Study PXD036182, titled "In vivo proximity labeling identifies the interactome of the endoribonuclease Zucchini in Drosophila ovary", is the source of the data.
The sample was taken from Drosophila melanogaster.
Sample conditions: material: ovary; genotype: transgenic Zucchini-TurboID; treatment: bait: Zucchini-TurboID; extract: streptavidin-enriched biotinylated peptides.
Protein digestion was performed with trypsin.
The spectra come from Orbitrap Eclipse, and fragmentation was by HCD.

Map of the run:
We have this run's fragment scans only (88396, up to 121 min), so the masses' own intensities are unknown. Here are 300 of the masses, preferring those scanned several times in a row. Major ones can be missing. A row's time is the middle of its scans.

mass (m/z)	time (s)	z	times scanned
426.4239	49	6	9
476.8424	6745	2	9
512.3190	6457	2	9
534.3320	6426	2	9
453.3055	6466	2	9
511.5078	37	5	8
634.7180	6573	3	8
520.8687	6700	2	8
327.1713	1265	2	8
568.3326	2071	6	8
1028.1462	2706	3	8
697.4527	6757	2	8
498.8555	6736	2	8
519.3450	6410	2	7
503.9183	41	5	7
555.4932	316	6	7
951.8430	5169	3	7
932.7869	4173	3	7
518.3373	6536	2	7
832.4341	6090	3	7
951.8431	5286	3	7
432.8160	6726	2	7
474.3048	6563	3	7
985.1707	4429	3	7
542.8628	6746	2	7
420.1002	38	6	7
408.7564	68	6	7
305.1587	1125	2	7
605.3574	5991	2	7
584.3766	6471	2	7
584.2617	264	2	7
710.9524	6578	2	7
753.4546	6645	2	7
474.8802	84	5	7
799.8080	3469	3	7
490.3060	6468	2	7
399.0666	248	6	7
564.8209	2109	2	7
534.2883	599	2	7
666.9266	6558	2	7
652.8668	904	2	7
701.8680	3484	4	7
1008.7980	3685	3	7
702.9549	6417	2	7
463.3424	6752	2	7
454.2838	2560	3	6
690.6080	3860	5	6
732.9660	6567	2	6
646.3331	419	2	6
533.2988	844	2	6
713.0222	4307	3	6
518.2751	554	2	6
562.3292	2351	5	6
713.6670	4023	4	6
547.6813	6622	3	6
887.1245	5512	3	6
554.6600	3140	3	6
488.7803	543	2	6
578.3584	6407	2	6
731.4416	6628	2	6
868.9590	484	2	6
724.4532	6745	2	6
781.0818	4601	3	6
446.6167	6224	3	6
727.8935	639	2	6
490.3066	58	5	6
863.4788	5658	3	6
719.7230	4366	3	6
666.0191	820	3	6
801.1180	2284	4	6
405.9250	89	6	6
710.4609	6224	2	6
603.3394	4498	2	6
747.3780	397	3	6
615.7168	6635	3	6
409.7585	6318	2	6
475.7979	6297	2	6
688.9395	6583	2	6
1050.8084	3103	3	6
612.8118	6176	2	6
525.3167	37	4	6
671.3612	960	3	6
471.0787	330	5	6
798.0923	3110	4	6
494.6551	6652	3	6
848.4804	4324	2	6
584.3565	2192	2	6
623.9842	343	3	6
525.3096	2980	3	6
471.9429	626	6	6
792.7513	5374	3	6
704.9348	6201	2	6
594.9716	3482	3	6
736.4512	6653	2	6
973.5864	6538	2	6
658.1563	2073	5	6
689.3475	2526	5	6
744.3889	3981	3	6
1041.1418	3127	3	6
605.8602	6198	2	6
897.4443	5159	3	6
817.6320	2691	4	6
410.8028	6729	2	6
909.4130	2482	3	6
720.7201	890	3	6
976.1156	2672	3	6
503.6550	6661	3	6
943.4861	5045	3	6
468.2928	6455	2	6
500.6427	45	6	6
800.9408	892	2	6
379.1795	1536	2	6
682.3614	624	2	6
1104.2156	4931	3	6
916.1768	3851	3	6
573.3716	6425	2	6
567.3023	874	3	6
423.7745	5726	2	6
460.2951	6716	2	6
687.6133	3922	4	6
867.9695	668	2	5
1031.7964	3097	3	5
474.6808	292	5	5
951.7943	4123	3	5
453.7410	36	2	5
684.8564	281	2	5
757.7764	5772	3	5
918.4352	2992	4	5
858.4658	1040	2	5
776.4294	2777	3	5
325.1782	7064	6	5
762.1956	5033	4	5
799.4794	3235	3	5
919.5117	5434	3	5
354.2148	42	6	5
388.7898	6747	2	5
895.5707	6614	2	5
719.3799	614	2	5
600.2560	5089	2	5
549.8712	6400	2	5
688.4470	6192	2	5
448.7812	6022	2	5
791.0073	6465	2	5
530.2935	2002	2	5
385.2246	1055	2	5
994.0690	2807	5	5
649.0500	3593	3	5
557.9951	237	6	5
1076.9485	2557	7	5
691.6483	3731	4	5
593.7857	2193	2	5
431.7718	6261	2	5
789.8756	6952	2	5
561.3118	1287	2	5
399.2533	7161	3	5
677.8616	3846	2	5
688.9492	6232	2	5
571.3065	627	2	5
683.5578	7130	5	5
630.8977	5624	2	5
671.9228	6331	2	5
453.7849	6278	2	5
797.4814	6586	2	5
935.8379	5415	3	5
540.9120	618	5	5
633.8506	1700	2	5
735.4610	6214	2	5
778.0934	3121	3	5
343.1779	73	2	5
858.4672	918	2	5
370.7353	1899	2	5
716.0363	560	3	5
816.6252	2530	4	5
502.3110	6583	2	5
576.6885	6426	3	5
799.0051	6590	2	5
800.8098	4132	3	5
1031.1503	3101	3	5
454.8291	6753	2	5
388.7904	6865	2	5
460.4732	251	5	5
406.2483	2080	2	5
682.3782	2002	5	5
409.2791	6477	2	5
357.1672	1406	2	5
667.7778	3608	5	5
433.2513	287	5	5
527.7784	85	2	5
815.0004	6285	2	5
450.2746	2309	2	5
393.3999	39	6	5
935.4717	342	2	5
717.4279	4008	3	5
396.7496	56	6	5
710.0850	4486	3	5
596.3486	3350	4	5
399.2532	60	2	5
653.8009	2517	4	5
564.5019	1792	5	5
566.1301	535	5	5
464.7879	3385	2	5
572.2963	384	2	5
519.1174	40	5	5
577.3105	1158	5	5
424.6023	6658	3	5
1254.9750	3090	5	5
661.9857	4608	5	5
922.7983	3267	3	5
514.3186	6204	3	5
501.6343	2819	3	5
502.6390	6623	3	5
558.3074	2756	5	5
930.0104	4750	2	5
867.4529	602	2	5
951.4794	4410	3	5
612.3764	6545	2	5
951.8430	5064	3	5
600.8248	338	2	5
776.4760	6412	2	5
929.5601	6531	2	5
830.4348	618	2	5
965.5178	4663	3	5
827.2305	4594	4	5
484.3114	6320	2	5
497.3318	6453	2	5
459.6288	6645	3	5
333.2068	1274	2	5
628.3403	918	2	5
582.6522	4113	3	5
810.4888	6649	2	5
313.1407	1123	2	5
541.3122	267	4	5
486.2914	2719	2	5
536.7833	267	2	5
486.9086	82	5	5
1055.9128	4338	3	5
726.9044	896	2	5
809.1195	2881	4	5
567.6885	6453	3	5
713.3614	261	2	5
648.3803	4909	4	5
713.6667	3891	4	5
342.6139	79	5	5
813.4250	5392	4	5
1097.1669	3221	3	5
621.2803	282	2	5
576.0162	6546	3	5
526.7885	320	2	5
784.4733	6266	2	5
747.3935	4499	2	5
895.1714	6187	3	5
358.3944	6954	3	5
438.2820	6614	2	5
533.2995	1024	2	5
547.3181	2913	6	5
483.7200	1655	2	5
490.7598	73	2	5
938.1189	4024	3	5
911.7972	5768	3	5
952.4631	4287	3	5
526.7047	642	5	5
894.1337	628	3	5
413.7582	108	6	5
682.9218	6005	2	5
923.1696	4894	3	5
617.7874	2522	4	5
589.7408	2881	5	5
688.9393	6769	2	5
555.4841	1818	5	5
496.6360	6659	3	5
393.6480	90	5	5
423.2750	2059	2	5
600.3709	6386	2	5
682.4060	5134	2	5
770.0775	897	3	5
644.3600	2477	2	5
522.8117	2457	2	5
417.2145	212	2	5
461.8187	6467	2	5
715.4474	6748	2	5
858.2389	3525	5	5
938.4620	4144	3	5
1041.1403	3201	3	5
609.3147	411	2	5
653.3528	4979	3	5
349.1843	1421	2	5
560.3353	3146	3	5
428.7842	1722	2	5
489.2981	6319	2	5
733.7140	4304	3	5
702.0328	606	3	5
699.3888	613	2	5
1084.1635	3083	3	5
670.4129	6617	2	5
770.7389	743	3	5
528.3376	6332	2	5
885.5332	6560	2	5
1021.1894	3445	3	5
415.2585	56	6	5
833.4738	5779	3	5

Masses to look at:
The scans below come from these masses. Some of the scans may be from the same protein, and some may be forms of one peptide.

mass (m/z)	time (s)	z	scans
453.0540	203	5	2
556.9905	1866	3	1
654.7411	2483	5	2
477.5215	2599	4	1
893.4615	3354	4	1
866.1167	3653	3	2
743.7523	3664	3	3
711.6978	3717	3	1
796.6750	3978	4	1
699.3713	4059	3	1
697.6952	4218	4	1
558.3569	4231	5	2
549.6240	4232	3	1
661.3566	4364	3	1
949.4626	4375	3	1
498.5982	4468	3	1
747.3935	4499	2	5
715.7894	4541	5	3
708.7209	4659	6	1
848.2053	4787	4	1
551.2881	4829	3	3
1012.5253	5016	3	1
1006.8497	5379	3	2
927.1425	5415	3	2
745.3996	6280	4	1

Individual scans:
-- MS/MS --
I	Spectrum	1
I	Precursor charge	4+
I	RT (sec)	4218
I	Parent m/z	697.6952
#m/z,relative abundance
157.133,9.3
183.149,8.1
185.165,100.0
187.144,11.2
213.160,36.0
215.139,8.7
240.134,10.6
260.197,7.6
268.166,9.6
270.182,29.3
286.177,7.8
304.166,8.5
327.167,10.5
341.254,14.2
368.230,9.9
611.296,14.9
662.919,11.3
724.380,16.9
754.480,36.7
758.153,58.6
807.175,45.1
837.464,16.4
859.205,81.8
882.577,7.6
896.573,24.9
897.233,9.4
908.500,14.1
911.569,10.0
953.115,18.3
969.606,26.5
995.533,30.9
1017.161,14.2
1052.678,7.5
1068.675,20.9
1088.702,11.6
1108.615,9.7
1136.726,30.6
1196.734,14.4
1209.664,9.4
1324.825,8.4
Peptide call: VIGVFPAAKLGILAIKQVSKPIANVIK (0.99)
From: Putative OPA3-like protein CG13603 (CG13601, Q9VCG3)
Peaks accounted for: 185.165 is a(2); 213.160 is b(2); 240.134 is internal PAA; 260.197 is y(2); 270.182 is b(3); 304.166 is internal GVF; 341.254 is y(3)-H2O; 368.230 is internal PAAK; 662.919 is y(12)^2+; 754.480 is y(7); 758.153 is y(22)^3+; 807.175 is y(23)^3+; 859.205 is y(25)^3+; 882.577 is y(8); 896.573 is y(17)^2+; 953.115 is y(18)^2+; 969.606 is y(9); 1017.161 is y(19)^2+; 1052.678 is y(20)^2+; 1068.675 is y(10); 1136.726 is y(22)^2+; 1196.734 is y(11); 1324.825 is y(12)
Probable second peptide in the scan: AITLSALIYC(cam)LR, 2+, precursor 697.40. Ions: 286.177 is b(3); 611.296 is y(4); 724.380 is y(5); 837.464 is y(6); 908.500 is y(7); 995.533 is y(8); 1108.615 is y(9); 1209.664 is y(10)

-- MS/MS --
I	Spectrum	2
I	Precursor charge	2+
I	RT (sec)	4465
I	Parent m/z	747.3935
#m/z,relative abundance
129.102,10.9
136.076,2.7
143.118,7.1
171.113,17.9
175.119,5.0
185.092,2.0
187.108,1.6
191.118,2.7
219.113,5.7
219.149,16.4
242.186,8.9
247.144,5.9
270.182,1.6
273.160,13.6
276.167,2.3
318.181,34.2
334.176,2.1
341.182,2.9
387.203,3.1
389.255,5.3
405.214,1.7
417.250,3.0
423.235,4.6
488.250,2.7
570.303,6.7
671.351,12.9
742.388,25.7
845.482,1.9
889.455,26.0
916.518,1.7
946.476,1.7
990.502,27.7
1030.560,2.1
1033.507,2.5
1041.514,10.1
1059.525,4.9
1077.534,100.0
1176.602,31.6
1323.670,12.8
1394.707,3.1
Peptide call: VAFVSTFATFFTR (0.99)
From: transketolase (Tkt, Q9VHN7)
Peaks accounted for: 143.118 is a(2); 171.113 is b(2); 175.119 is y(1); 187.108 is internal VS; 191.118 is internal AF-CO; 219.113 is internal AF; 219.149 is internal FV-CO; 247.144 is internal FV; 276.167 is y(2); 318.181 is b(3); 334.176 is internal FVS; 389.255 is a(4); 405.214 is internal AFVS; 417.250 is b(4); 423.235 is y(3); 570.303 is y(4); 671.351 is y(5); 742.388 is y(6); 889.455 is y(7); 990.502 is y(8); 1059.525 is y(9)-H2O; 1077.534 is y(9); 1176.602 is y(10); 1323.670 is y(11); 1394.707 is y(12)

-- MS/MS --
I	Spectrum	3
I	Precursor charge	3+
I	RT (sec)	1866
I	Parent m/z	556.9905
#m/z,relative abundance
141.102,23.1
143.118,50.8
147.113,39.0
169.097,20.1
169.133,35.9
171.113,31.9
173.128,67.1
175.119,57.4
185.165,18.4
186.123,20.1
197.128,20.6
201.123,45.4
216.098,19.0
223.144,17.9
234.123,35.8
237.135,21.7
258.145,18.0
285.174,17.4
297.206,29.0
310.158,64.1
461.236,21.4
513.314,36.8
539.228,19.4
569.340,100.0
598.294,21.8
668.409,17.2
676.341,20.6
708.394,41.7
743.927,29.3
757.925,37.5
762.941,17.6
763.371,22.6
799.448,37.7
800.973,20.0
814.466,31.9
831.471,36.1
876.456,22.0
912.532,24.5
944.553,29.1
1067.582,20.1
Peptide call: NFVVKHLYVPTVPR (0.90)
From: transketolase (Tkt, Q9VHN7)
Peaks accounted for: 175.119 is y(1); 186.123 is y(3)^2+; 234.123 is a(2); 285.174 is y(5)^2+; 461.236 is internal YVPT; 569.340 is y(5); 668.409 is y(6); 831.471 is y(7); 944.553 is y(8)

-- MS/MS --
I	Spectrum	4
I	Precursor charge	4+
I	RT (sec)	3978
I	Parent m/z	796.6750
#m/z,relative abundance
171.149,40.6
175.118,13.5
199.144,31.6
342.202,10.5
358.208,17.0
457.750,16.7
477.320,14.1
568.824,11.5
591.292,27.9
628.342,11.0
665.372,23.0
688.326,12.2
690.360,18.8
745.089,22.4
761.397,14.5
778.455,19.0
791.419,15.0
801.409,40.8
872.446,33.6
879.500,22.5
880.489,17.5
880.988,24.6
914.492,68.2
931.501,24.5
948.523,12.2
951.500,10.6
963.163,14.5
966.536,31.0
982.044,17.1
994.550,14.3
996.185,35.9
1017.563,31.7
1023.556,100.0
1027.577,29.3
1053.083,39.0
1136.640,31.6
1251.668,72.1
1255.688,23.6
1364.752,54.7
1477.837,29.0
Peptide call: VVVVEDHYQQGGLGEAVLSALAGERNFVVK (0.60); else none of these (0.40)
From: transketolase (Tkt, Q9VHN7), if the peptide is right
Peaks accounted for: 171.149 is a(2); 199.144 is b(2); 778.455 is y(15)-H2O^2+; 880.489 is y(17)^2+; 880.988 is y(17)^2+ iso1; 931.501 is y(8)-NH3; 948.523 is y(8)

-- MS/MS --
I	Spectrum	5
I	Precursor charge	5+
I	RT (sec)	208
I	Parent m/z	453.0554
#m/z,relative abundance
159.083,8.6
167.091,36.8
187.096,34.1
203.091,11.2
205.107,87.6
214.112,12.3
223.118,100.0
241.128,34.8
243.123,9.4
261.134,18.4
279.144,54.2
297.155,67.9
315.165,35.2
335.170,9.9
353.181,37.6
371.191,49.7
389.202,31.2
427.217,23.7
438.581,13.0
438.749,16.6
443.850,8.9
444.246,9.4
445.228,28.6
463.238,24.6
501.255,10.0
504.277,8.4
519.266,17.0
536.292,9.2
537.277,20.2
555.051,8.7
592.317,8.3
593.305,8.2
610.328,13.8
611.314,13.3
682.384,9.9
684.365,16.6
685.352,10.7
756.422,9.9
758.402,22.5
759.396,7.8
Peptide call: no peptide assigned

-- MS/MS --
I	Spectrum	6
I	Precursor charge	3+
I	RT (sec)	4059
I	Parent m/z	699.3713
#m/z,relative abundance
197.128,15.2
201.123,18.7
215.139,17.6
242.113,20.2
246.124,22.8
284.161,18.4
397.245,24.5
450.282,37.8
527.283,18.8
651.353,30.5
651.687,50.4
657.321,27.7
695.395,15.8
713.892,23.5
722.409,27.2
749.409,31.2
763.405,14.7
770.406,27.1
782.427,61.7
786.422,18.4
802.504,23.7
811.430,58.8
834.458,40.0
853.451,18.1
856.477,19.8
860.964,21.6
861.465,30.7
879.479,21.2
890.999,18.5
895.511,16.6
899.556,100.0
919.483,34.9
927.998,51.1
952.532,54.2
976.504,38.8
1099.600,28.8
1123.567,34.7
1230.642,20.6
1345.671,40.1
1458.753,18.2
Peptide call: SGPPSVLIDMFGISARHVVN (0.99)
From: transketolase (Tkt, Q9VHN7)
Peaks accounted for: 242.113 is b(3); 284.161 is internal PSV; 397.245 is internal PSVL; 651.353 is y(18)^3+; 651.687 is y(18)^3+ iso1; 695.395 is y(6); 782.427 is y(7); 786.422 is y(14)^2+; 879.479 is y(16)^2+; 895.511 is y(8); 919.483 is y(17)-NH3^2+; 927.998 is y(17)^2+; 952.532 is y(9); 1099.600 is y(10); 1230.642 is y(11); 1345.671 is y(12); 1458.753 is y(13)

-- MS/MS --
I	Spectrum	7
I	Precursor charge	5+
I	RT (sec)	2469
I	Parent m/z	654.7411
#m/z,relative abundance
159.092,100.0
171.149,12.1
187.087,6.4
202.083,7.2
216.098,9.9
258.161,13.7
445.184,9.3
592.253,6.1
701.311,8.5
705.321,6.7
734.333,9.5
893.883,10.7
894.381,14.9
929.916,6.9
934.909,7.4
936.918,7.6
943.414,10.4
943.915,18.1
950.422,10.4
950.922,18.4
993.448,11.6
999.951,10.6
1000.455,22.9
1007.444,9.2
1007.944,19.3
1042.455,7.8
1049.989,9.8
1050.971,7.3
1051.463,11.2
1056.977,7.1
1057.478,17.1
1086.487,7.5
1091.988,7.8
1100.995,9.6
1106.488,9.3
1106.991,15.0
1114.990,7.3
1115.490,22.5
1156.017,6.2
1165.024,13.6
Peptide call: unassigned

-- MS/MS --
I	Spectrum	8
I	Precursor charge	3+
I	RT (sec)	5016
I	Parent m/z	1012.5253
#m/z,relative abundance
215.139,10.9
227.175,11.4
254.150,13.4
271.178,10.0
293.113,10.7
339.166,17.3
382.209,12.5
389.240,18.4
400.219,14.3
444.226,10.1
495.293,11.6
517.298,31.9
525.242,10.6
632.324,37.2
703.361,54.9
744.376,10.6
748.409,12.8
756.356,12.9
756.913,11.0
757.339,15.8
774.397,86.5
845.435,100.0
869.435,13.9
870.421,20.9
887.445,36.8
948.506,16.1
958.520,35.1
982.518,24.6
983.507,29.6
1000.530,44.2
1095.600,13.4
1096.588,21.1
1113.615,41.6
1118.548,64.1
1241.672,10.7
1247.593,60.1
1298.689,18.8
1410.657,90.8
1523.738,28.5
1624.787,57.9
Peptide call: QKSSDEVLLIGAGITLYEC(cam)LAAADQLEK (0.99)
From: transketolase (Tkt, Q9VHN7)
Peaks accounted for: 215.139 is internal IT; 227.175 is internal LL; 293.113 is internal YE; 389.240 is y(3); 444.226 is b(8)^2+; 517.298 is y(4); 632.324 is y(5); 703.361 is y(6); 748.409 is b(15)-NH3^2+; 756.356 is b(7)-H2O; 756.913 is b(15)^2+; 757.339 is b(7)-NH3; 774.397 is y(7); 845.435 is y(8); 869.435 is y(15)^2+; 870.421 is b(8)-NH3; 887.445 is b(8); 958.520 is y(9); 982.518 is b(9)-H2O; 983.507 is b(9)-NH3; 1000.530 is b(9); 1095.600 is b(10)-H2O; 1096.588 is b(10)-NH3; 1113.615 is b(10); 1118.548 is y(10); 1241.672 is b(12); 1247.593 is y(11); 1298.689 is b(13); 1410.657 is y(12); 1523.738 is y(13); 1624.787 is y(14)

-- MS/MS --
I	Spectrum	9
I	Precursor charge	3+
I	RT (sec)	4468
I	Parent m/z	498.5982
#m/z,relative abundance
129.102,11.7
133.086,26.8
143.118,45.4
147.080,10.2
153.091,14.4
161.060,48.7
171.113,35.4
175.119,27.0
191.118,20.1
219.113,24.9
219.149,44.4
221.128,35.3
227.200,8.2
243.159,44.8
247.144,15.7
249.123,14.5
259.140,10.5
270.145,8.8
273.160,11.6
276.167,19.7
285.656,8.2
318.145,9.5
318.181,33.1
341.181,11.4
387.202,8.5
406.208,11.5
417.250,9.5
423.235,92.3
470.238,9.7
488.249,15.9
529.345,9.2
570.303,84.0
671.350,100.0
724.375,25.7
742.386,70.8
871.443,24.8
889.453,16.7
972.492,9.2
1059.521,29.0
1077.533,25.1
The same neutral mass as scan 2, in a different charge state and at about the same time. Recurring here: that scan's y(1), y(2), y(3), y(4), y(5), y(6), y(7) and y(9).
Peptide call: VAFVSTFATFFTR (0.99)
From: transketolase (Tkt, Q9VHN7)
Peaks accounted for: 143.118 is a(2); 171.113 is b(2); 175.119 is y(1); 191.118 is internal AF-CO; 219.113 is internal AF; 219.149 is internal FV-CO; 221.128 is internal TF-CO; 247.144 is internal FV; 249.123 is internal TF; 259.140 is y(2)-NH3; 276.167 is y(2); 285.656 is y(4)^2+; 318.181 is b(3); 406.208 is y(3)-NH3; 417.250 is b(4); 423.235 is y(3); 570.303 is y(4); 671.350 is y(5); 724.375 is y(6)-H2O; 742.386 is y(6); 871.443 is y(7)-H2O; 889.453 is y(7); 972.492 is y(8)-H2O; 1059.521 is y(9)-H2O; 1077.533 is y(9)

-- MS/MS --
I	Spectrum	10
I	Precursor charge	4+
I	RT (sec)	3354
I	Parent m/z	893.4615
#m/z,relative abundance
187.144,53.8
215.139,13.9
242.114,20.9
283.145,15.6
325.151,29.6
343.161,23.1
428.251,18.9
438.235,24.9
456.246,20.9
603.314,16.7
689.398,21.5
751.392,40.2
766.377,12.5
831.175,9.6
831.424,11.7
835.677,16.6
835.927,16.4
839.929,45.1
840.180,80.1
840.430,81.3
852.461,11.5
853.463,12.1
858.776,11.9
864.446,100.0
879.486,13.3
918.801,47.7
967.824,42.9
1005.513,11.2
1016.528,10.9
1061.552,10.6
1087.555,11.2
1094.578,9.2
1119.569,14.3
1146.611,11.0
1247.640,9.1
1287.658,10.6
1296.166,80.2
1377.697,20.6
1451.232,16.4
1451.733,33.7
Peptide call: TIPGSTIFYPSDAVSTERAVELAANTKGVC(cam)FIR (0.90)
From: transketolase (Tkt, Q9VHN7)
Peaks accounted for: 187.144 is a(2); 215.139 is b(2); 242.114 is internal PGS; 343.161 is internal PGST; 428.251 is a(5); 438.235 is b(5)-H2O; 456.246 is b(5); 603.314 is internal PGSTIF; 751.392 is y(6); 839.929 is y(31)^4+; 840.180 is y(31)^4+ iso1; 840.430 is y(31)^4+ iso2; 864.446 is y(24)^3+; 879.486 is y(7); 918.801 is y(25)^3+; 967.824 is y(26)^3+; 1005.513 is y(27)^3+; 1061.552 is y(19)^2+; 1094.578 is y(9); 1119.569 is y(31)^3+; 1146.611 is y(21)^2+; 1247.640 is y(23)^2+; 1377.697 is y(25)^2+; 1451.232 is y(26)^2+; 1451.733 is y(26)^2+ iso1

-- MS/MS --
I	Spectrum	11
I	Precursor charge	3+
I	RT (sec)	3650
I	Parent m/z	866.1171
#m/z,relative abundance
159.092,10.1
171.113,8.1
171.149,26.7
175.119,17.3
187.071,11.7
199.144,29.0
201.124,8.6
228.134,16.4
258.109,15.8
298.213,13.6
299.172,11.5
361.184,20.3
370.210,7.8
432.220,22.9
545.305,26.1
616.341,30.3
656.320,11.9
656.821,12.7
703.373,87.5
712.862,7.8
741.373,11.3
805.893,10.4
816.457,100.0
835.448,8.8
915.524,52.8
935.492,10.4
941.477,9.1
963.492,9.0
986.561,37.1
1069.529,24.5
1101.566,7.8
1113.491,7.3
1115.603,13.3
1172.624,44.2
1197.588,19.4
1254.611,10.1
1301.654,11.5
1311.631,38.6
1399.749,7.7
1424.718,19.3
Peptide call: VVVVEDHYQQGGLGEAVLSALAGER (0.99)
From: transketolase (Tkt, Q9VHN7)
Peaks accounted for: 171.113 is internal GL; 171.149 is a(2); 175.119 is y(1); 187.071 is internal GE; 199.144 is b(2); 201.124 is internal LS; 228.134 is internal GGL; 258.109 is internal GEA; 298.213 is b(3); 361.184 is y(3); 432.220 is y(4); 545.305 is y(5); 616.341 is y(6); 656.320 is b(12)^2+; 656.821 is b(12)^2+ iso1; 703.373 is y(7); 712.862 is b(13)^2+; 741.373 is b(14)^2+; 805.893 is b(15)^2+; 816.457 is y(8); 915.524 is y(9); 941.477 is b(8); 986.561 is y(10); 1069.529 is b(9); 1115.603 is y(11); 1172.624 is y(12); 1197.588 is b(10); 1254.611 is b(11); 1311.631 is b(12); 1399.749 is y(15); 1424.718 is b(13)

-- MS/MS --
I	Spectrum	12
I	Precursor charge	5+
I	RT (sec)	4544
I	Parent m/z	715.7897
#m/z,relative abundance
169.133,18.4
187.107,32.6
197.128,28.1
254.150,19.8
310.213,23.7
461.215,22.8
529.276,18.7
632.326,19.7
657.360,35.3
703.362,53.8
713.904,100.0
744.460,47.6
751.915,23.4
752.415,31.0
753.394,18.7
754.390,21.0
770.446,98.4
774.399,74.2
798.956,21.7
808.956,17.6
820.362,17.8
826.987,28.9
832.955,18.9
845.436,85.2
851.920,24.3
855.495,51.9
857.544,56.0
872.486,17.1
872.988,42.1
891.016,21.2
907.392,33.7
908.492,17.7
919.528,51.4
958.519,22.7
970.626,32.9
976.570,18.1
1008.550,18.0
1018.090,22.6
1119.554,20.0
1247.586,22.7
Against scan 8, the neutral mass is about 539.36 Da heavier. The peaks in common include scan 8's y(5), y(6), y(7), y(8), y(9) and y(11). Moved by the same mass, divided by the ion's charge: that scan's b(8)^2+ to 713.904 (b(13)^2+ here).
Peptide call: GKVVRQKSSDEVLLIGAGITLYEC(cam)LAAADQLEK (0.90)
From: transketolase (Tkt, Q9VHN7)
Peaks accounted for: 632.326 is y(5); 657.360 is b(12)^2+; 703.362 is y(6); 713.904 is b(13)^2+; 770.446 is b(14)^2+; 774.399 is y(7); 826.987 is b(15)^2+; 845.436 is y(8); 855.495 is b(16)^2+; 891.016 is b(17)^2+; 919.528 is b(18)^2+; 958.519 is y(9); 1247.586 is y(11)

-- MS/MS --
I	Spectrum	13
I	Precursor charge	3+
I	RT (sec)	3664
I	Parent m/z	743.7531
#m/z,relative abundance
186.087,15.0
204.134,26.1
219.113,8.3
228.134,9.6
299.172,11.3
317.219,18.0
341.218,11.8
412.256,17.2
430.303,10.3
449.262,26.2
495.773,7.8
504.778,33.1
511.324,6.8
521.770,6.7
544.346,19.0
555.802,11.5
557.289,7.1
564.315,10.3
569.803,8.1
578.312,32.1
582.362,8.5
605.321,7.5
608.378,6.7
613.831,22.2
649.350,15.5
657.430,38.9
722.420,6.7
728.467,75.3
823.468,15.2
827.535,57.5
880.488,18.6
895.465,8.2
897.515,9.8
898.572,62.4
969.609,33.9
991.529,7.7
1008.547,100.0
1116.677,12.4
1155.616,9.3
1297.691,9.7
Peptide call: none found

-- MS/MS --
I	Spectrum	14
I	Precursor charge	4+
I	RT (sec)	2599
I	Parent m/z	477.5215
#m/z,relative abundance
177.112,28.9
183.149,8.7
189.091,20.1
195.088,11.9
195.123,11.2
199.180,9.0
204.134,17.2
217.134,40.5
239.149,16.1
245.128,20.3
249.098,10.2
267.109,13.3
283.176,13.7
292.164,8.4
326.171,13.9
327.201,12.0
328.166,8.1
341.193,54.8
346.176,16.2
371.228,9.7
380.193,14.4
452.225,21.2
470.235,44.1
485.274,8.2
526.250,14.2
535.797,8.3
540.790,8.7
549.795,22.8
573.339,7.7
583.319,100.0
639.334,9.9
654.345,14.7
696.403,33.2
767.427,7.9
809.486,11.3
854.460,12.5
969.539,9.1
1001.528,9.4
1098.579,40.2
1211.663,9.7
Peptide call: PFTVKPLDAELIIEHGK (0.99)
From: transketolase (Tkt, Q9VHN7)
Peaks accounted for: 195.088 is internal HG; 204.134 is y(2); 217.134 is a(2); 245.128 is b(2); 249.098 is internal EH-H2O; 267.109 is internal EH; 292.164 is y(5)^2+; 326.171 is internal PLD; 328.166 is b(3)-H2O; 341.193 is y(3); 346.176 is b(3); 380.193 is internal IEH; 452.225 is y(4)-H2O; 470.235 is y(4); 485.274 is b(9)^2+; 526.250 is internal PLDAE; 540.790 is b(10)-H2O^2+; 549.795 is b(10)^2+; 573.339 is b(5); 583.319 is y(5); 639.334 is internal PLDAEL; 696.403 is y(6); 809.486 is y(7); 969.539 is b(9); 1098.579 is b(10); 1211.663 is b(11)

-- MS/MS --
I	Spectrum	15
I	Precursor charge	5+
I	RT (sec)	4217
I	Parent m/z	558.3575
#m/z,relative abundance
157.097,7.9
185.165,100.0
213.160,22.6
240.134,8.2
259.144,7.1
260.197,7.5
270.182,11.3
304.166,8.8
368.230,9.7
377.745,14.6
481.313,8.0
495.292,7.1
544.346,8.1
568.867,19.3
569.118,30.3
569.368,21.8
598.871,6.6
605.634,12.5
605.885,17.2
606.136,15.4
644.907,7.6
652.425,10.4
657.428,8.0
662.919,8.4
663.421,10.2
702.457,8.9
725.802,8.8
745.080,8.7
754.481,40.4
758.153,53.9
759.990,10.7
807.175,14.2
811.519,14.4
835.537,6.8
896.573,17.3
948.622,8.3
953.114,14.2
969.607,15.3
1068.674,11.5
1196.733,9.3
The same neutral mass as scan 1, in a different charge state and at about the same time. Shared peaks include that scan's y(9), y(10), y(11), y(12)^2+, y(17)^2+, y(18)^2+, y(22)^3+ and y(23)^3+.
Peptide call: VIGVFPAAKLGILAIKQVSKPIANVIK (0.99)
From: Putative OPA3-like protein CG13603 (CG13601, Q9VCG3)
Peaks accounted for: 157.097 is internal GV; 185.165 is a(2); 213.160 is b(2); 240.134 is internal PAA; 260.197 is y(2); 270.182 is b(3); 304.166 is internal GVF; 368.230 is internal PAAK; 377.745 is y(7)^2+; 481.313 is internal PAAKL; 495.292 is internal PIANV; 544.346 is y(5); 598.871 is y(11)^2+; 657.428 is y(6); 662.919 is y(12)^2+; 663.421 is y(12)^2+ iso1; 725.802 is y(21)^3+; 754.481 is y(7); 758.153 is y(22)^3+; 807.175 is y(23)^3+; 811.519 is y(15)^2+; 896.573 is y(17)^2+; 953.114 is y(18)^2+; 969.607 is y(9); 1068.674 is y(10); 1196.733 is y(11)

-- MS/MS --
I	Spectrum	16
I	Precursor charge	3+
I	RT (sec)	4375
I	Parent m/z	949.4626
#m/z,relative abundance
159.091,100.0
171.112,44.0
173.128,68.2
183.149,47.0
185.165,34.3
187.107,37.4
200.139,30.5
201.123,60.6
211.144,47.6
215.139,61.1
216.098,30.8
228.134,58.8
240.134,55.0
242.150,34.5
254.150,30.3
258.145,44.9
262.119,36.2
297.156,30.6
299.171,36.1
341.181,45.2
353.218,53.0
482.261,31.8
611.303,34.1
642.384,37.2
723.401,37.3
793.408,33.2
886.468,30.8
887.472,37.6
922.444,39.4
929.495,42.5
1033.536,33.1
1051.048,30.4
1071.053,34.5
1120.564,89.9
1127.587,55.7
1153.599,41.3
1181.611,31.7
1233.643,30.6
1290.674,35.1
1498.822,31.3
Peptide call: FNNVNFDPLTETYGLSFYTQYLAK with an M+1 precursor (0.90)
From: N-alpha-acetyltransferase 20 (Naa20A, M9PI14)
Peaks accounted for: 200.139 is y(2)-H2O; 201.123 is y(2)-NH3; 240.134 is internal GLS-H2O; 258.145 is internal GLS; 262.119 is b(2); 723.401 is y(6); 886.468 is y(7); 887.472 is y(7) iso1; 1033.536 is y(8); 1120.564 is y(9); 1233.643 is y(10); 1290.674 is y(11)

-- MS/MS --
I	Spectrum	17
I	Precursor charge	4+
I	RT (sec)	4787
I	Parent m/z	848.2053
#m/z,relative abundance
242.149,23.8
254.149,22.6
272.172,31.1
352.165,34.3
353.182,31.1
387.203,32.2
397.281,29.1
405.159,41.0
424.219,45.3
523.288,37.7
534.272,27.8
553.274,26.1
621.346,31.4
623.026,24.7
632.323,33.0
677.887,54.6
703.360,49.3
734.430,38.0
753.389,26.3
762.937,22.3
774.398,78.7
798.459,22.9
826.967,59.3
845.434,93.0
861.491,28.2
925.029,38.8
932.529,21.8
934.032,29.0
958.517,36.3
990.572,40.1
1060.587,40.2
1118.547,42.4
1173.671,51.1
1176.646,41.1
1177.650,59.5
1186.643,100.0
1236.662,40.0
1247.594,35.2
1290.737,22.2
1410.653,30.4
Compared with scan 12, the neutral mass is about 185.12 Da lighter. Shared peaks include scan 12's y(5), y(6), y(7), y(8), y(9) and y(11). Moved by the same mass, divided by the ion's charge: scan 12's b(13)^2+ to 621.346 (b(11)^2+ here), b(14)^2+ to 677.887 (b(12)^2+ here), b(15)^2+ to 734.430 (b(13)^2+ here), b(16)^2+ to 762.937 (b(14)^2+ here), b(17)^2+ to 798.459 (b(15)^2+ here).
Peptide call: VVRQKSSDEVLLIGAGITLYEC(cam)LAAADQLEK (0.99)
From: transketolase (Tkt, Q9VHN7)
Peaks accounted for: 242.149 is internal QL; 397.281 is internal LLIG; 621.346 is b(11)^2+; 623.026 is b(18)^3+; 632.323 is y(5); 677.887 is b(12)^2+; 703.360 is y(6); 734.430 is b(13)^2+; 762.937 is b(14)^2+; 774.398 is y(7); 798.459 is b(15)^2+; 826.967 is b(16)^2+; 845.434 is y(8); 925.029 is b(18)-H2O^2+; 934.032 is b(18)^2+; 958.517 is y(9); 990.572 is b(19)^2+; 1118.547 is y(10); 1236.662 is y(23)-H2O^2+; 1247.594 is y(11); 1410.653 is y(12)

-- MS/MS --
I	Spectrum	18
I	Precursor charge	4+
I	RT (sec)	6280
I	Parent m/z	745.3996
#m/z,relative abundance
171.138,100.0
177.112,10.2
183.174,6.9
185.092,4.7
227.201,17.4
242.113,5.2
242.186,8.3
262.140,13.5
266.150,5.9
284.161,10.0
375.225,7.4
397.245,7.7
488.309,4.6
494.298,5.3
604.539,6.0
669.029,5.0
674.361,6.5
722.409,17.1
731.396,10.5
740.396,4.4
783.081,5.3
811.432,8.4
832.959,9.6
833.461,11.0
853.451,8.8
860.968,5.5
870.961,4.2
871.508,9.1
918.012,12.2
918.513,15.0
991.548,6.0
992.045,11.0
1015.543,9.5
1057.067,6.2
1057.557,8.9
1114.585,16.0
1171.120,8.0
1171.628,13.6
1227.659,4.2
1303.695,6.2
Peptide call: SGPPSVLIDMFGISARHVVNAVNEILKD (0.90)
From: transketolase (Tkt, Q9VHN7)
Peaks accounted for: 242.113 is b(3); 262.140 is y(2); 266.150 is internal PSV-H2O; 284.161 is internal PSV; 375.225 is y(3); 397.245 is internal PSVL; 488.309 is y(4); 494.298 is internal PPSVL; 731.396 is y(6); 832.959 is y(15)^2+; 833.461 is y(15)^2+ iso1; 918.012 is y(17)^2+; 918.513 is y(17)^2+ iso1; 991.548 is y(18)^2+; 992.045 is y(18)^2+ iso1; 1015.543 is y(9); 1057.067 is y(19)^2+; 1114.585 is y(20)^2+; 1171.120 is y(21)^2+; 1171.628 is y(21)^2+ iso1; 1227.659 is y(22)^2+

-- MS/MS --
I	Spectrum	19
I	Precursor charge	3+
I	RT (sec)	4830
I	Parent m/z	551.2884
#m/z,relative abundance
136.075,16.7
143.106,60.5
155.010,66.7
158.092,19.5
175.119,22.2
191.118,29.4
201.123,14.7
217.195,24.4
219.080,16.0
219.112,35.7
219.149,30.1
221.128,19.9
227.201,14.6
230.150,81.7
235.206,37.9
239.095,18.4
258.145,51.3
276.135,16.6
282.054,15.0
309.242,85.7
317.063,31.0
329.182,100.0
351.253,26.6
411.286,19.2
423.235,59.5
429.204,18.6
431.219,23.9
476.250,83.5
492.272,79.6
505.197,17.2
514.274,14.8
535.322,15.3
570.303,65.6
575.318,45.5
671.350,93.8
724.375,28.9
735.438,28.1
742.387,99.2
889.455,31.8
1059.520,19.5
Relative to scan 9, this peptide measures about 158.07 Da heavier. Shared peaks include scan 9's y(1), y(3), y(4), y(5), y(6) and y(7). Shifted by that mass: scan 9's b(2) to 329.182 (b(3) here), b(3) to 476.250 (b(4) here), b(4) to 575.318 (b(5) here).
Peptide call: (cam)-TVAFVSTFATFFTR (0.70); else none of these (0.30)
From: transketolase (Tkt, Q9VHN7), if the peptide is right
Peaks accounted for: 158.092 is y(1)-NH3; 175.119 is y(1); 191.118 is internal AF-CO; 219.112 is internal AF; 230.150 is a(2); 258.145 is b(2); 329.182 is b(3); 423.235 is y(3); 476.250 is b(4); 570.303 is y(4); 575.318 is b(5); 671.350 is y(5); 724.375 is y(6)-H2O; 742.387 is y(6); 889.455 is y(7); 1059.520 is y(9)-H2O

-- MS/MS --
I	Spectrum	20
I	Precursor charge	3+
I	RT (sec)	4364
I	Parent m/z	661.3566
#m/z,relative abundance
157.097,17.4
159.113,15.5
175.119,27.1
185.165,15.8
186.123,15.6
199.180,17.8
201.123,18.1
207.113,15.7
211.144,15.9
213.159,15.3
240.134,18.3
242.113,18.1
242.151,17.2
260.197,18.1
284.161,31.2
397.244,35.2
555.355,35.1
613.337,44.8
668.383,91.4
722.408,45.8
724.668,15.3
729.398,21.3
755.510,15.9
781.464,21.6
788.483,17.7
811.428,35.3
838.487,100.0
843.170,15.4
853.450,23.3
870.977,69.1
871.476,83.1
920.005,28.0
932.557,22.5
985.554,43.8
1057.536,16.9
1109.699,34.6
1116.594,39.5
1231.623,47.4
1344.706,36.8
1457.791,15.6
Compared with scan 6, this peptide measures about 114.04 Da lighter. The peaks in common include scan 6's b(3). Moved by the same mass: that scan's y(7) to 668.383 (y(6) here), y(8) to 781.464 (y(7) here), y(9) to 838.487 (y(8) here), y(10) to 985.554 (y(9) here), y(11) to 1116.594 (y(10) here).
Peptide call: SGPPSVLIDMFGISARHVV (0.99)
From: transketolase (Tkt, Q9VHN7)
Peaks accounted for: 185.165 is internal VL-CO; 201.123 is internal IS; 213.159 is internal VL; 242.113 is b(3); 284.161 is internal PSV; 397.244 is internal PSVL; 613.337 is y(17)^3+; 668.383 is y(6); 729.398 is y(13)^2+; 781.464 is y(7); 838.487 is y(8); 870.977 is y(16)^2+; 871.476 is y(16)^2+ iso1; 985.554 is y(9); 1116.594 is y(10); 1231.623 is y(11); 1344.706 is y(12); 1457.791 is y(13)

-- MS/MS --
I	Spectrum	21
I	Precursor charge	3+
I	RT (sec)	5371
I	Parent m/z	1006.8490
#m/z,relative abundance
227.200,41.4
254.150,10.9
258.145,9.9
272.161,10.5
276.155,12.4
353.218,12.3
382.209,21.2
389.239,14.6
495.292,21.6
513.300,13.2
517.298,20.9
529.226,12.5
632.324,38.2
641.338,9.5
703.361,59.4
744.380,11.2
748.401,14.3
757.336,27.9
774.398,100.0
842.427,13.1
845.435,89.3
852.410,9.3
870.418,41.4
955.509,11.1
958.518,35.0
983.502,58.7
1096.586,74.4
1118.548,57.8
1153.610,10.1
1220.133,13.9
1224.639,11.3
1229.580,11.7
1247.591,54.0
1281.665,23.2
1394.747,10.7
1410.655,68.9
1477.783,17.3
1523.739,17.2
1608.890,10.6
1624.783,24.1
Compared with scan 8, the neutral mass is about 17.03 Da lighter. Shared peaks include scan 8's y(7), y(8), y(9), y(10), y(11), y(12), y(13) and y(14). Shifted by that mass: scan 8's b(8) to 870.418, b(9) to 983.502, b(10) to 1096.586, b(12) to 1224.639, b(13) to 1281.665.
Peptide call: (pyro)-QKSSDEVLLIGAGITLYEC(cam)LAAADQLEK (0.99)
From: transketolase (Tkt, Q9VHN7)
Peaks accounted for: 254.150 is internal GIT-H2O; 258.145 is y(2)-H2O; 272.161 is internal GIT; 276.155 is y(2); 389.239 is y(3); 517.298 is y(4); 529.226 is b(5); 632.324 is y(5); 641.338 is b(13)^2+; 703.361 is y(6); 748.401 is b(15)^2+; 757.336 is b(7); 774.398 is y(7); 842.427 is a(8); 845.435 is y(8); 852.410 is b(8)-H2O; 870.418 is b(8); 955.509 is a(9); 958.518 is y(9); 983.502 is b(9); 1096.586 is b(10); 1118.548 is y(10); 1153.610 is b(11); 1224.639 is b(12); 1229.580 is y(11)-H2O; 1247.591 is y(11); 1281.665 is b(13); 1394.747 is b(14); 1410.655 is y(12); 1477.783 is b(15)-H2O; 1523.739 is y(13); 1608.890 is b(16); 1624.783 is y(14)

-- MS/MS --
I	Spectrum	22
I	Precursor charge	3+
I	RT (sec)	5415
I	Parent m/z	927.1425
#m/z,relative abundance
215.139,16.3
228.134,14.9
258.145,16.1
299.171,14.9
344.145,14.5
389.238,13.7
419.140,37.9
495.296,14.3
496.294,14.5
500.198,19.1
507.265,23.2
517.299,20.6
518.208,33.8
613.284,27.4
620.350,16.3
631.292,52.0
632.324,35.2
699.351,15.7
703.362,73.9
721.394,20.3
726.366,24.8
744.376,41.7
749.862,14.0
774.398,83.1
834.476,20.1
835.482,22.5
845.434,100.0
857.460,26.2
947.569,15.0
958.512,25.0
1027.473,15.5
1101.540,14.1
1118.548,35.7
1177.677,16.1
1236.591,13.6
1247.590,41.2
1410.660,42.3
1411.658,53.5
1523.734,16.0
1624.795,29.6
Relative to scan 8, the neutral mass is about 256.15 Da lighter. The peaks in common include scan 8's y(7), y(8), y(9), y(10), y(11), y(12), y(13) and y(14). Shifted by that mass: that scan's b(8) to 631.292 (b(6) here), b(9) to 744.376 (b(7) here), b(10) to 857.460 (b(8) here).
Peptide call: SSDEVLLIGAGITLYEC(cam)LAAADQLEK (0.99)
From: transketolase (Tkt, Q9VHN7)
Peaks accounted for: 215.139 is internal IT; 258.145 is y(2)-H2O; 299.171 is internal IGAG; 344.145 is internal DEV; 389.238 is y(3); 419.140 is b(4); 500.198 is b(5)-H2O; 517.299 is y(4); 518.208 is b(5); 613.284 is b(6)-H2O; 631.292 is b(6); 632.324 is y(5); 703.362 is y(6); 726.366 is b(7)-H2O; 744.376 is b(7); 774.398 is y(7); 845.434 is y(8); 857.460 is b(8); 958.512 is y(9); 1118.548 is y(10); 1247.590 is y(11); 1410.660 is y(12); 1411.658 is y(12) iso1; 1523.734 is y(13); 1624.795 is y(14)

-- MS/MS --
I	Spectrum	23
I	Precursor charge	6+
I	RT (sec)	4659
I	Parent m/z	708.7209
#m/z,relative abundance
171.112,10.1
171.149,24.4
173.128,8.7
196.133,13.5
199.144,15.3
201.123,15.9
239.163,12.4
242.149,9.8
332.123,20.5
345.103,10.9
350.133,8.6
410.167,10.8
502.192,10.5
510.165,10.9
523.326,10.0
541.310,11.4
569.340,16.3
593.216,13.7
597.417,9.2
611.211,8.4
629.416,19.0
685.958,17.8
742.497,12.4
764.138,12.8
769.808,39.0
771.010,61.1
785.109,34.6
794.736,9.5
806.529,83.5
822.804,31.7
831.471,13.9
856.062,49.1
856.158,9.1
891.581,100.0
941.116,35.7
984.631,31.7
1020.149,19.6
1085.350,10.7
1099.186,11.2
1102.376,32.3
Peptide call: VVVVEDHYQQGGLGEAVLSALAGERNFVVKHLYVPTVPR with an M+1 precursor (0.60); else none of these (0.40)
From: transketolase (Tkt, Q9VHN7), if the peptide is right
Peaks accounted for: 171.149 is a(2); 199.144 is b(2); 541.310 is y(9)^2+; 569.340 is y(5); 785.109 is y(21)^3+; 822.804 is y(22)^3+; 831.471 is y(7)

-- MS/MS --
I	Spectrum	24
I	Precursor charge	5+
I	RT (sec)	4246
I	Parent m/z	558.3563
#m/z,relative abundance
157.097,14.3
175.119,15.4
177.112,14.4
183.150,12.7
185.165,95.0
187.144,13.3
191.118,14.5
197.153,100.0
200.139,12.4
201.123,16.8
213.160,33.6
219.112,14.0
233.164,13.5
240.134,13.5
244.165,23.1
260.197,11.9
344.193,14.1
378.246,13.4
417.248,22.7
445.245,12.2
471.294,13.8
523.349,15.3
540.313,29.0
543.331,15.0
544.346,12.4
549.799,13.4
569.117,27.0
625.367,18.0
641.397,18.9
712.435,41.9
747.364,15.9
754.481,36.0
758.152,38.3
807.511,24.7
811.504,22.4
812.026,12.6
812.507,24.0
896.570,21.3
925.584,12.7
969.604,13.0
The same precursor as scan 15 and at about the same time. The peaks in common include that scan's b(2), y(2), y(5), y(7), y(9), y(17)^2+ and y(22)^3+.
Peptide call: VIGVFPAAKLGILAIKQVSKPIANVIK (0.90)
From: Putative OPA3-like protein CG13603 (CG13601, Q9VCG3)
Peaks accounted for: 185.165 is a(2); 213.160 is b(2); 240.134 is internal PAA; 260.197 is y(2); 417.248 is internal IGVF; 544.346 is y(5); 754.481 is y(7); 758.152 is y(22)^3+; 896.570 is y(17)^2+; 969.604 is y(9)
Probable second peptide in the scan: AQDSVFVIVAVAINPK, 3+, precursor 557.65. Ions: 244.165 is y(2); 471.294 is y(4); 641.397 is y(6); 712.435 is y(7); 747.364 is b(7); 811.504 is y(8)

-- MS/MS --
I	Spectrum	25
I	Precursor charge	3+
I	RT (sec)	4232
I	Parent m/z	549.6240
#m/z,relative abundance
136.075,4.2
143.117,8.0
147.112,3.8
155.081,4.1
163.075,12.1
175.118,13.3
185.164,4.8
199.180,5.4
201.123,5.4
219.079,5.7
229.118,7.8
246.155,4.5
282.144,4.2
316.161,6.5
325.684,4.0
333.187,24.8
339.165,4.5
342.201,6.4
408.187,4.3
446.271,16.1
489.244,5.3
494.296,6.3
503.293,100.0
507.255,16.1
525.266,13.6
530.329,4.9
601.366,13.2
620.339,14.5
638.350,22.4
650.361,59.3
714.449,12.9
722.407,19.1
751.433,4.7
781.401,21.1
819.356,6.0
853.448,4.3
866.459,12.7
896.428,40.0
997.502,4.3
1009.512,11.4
Compared with scan 20, the neutral mass is about 335.20 Da lighter. Shifted by that mass: that scan's y(6) to 333.187 (y(3) here), y(7) to 446.271 (y(4) here), y(8) to 503.293 (y(5) here), y(9) to 650.361 (y(6) here), y(10) to 781.401 (y(7) here).
Peptide call: SGPPSVLIDMFGISAR (0.99)
From: transketolase (Tkt, Q9VHN7)
Peaks accounted for: 155.081 is internal GP; 175.118 is y(1); 201.123 is internal IS; 229.118 is internal ID; 246.155 is y(2); 282.144 is internal PPS; 316.161 is y(3)-NH3; 325.684 is y(6)^2+; 333.187 is y(3); 339.165 is b(4); 342.201 is internal LID; 408.187 is b(5)-H2O; 446.271 is y(4); 494.296 is internal PPSVL; 503.293 is y(5); 507.255 is b(6)-H2O; 525.266 is b(6); 620.339 is b(7)-H2O; 638.350 is b(7); 650.361 is y(6); 751.433 is b(8); 781.401 is y(7); 866.459 is b(9); 896.428 is y(8); 997.502 is b(10); 1009.512 is y(9)

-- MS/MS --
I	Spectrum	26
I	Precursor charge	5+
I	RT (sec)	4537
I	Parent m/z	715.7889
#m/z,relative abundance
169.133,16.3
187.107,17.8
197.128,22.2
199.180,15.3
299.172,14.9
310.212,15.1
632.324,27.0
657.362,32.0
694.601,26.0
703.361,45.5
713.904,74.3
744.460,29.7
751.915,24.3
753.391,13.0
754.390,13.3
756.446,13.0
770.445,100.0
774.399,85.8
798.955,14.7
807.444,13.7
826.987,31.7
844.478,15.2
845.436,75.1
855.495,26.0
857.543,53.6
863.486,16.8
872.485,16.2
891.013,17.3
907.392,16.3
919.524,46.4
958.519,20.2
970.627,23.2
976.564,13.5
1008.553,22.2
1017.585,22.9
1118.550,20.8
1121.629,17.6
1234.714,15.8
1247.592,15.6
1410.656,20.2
Same precursor as scan 12 and at about the same time. The peaks in common include scan 12's b(17)^2+, b(18)^2+, y(5), y(6), y(7), y(8), y(9) and y(11).
Peptide call: GKVVRQKSSDEVLLIGAGITLYEC(cam)LAAADQLEK (0.90)
From: transketolase (Tkt, Q9VHN7)
Peaks accounted for: 299.172 is internal IGAG; 632.324 is y(5); 657.362 is b(12)^2+; 703.361 is y(6); 713.904 is b(13)^2+; 770.445 is b(14)^2+; 774.399 is y(7); 826.987 is b(15)^2+; 845.436 is y(8); 855.495 is b(16)^2+; 891.013 is b(17)^2+; 919.524 is b(18)^2+; 958.519 is y(9); 1017.585 is b(20)-H2O^2+; 1118.550 is y(10); 1247.592 is y(11); 1410.656 is y(12)

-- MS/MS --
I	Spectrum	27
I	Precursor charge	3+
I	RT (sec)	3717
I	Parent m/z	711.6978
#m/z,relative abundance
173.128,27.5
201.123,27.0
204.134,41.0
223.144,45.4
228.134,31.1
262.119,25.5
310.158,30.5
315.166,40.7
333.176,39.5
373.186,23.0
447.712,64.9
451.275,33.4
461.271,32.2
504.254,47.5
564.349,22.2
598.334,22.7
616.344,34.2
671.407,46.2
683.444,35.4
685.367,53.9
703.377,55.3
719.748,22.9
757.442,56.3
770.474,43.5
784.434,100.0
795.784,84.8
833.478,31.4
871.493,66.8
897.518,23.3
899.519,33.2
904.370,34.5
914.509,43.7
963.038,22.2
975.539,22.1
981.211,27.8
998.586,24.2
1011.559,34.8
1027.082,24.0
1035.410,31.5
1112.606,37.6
Peptide call: SNQVAINMYTNLGYIIYR (0.90)
From: N-alpha-acetyltransferase 20 (Naa20A, M9PI14)
Peaks accounted for: 564.349 is y(4); 784.434 is y(6); 897.518 is y(7); 1011.559 is y(8); 1112.606 is y(9)

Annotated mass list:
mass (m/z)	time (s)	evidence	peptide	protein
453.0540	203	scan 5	unknown	-
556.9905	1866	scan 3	NFVVKHLYVPTVPR	Tkt
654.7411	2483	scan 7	unknown	-
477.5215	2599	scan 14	PFTVKPLDAELIIEHGK	Tkt
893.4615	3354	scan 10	TIPGSTIFYPSDAVSTERAVELAANTKGVC(cam)FIR	Tkt
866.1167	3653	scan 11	VVVVEDHYQQGGLGEAVLSALAGER	Tkt
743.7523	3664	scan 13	unknown	-
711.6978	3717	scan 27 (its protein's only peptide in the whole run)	SNQVAINMYTNLGYIIYR	Naa20A (rests on one peptide)
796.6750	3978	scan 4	VVVVEDHYQQGGLGEAVLSALAGERNFVVK (uncertain)	Tkt, if the peptide is right
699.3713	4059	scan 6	SGPPSVLIDMFGISARHVVN	Tkt
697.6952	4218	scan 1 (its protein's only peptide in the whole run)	VIGVFPAAKLGILAIKQVSKPIANVIK	CG13601 (rests on one peptide)
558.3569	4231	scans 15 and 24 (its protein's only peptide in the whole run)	VIGVFPAAKLGILAIKQVSKPIANVIK	CG13601 (rests on one peptide)
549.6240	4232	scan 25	SGPPSVLIDMFGISAR	Tkt
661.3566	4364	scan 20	SGPPSVLIDMFGISARHVV	Tkt
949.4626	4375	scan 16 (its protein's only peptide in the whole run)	FNNVNFDPLTETYGLSFYTQYLAK with an M+1 precursor	Naa20A (rests on one peptide)
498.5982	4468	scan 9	VAFVSTFATFFTR	Tkt
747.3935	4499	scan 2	VAFVSTFATFFTR	Tkt
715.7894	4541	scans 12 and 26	GKVVRQKSSDEVLLIGAGITLYEC(cam)LAAADQLEK	Tkt
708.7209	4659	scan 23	VVVVEDHYQQGGLGEAVLSALAGERNFVVKHLYVPTVPR with an M+1 precursor (uncertain)	Tkt, if the peptide is right
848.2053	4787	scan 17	VVRQKSSDEVLLIGAGITLYEC(cam)LAAADQLEK	Tkt
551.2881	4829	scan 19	(cam)-TVAFVSTFATFFTR (uncertain)	Tkt, if the peptide is right
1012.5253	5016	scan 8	QKSSDEVLLIGAGITLYEC(cam)LAAADQLEK	Tkt
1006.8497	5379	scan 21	(pyro)-QKSSDEVLLIGAGITLYEC(cam)LAAADQLEK	Tkt
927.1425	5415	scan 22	SSDEVLLIGAGITLYEC(cam)LAAADQLEK	Tkt
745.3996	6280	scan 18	SGPPSVLIDMFGISARHVVNAVNEILKD	Tkt

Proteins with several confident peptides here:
- Scans 2, 3, 6, 8, 9, 10, 11, 12, 14, 17, 18, 20, 21, 22, 25 and 26: 13 peptides of transketolase (Tkt, Q9VHN7). These scans cover residues 387-399, 443-475, 496-528, 538-554 and 560-626 of its 626 residues. Scans 4, 19 and 23 may belong here too.
- Scans 16 and 27: 2 peptides of N-alpha-acetyltransferase 20 (Naa20A, M9PI14). These scans cover residues 15-38 and 113-130 of its 180 residues.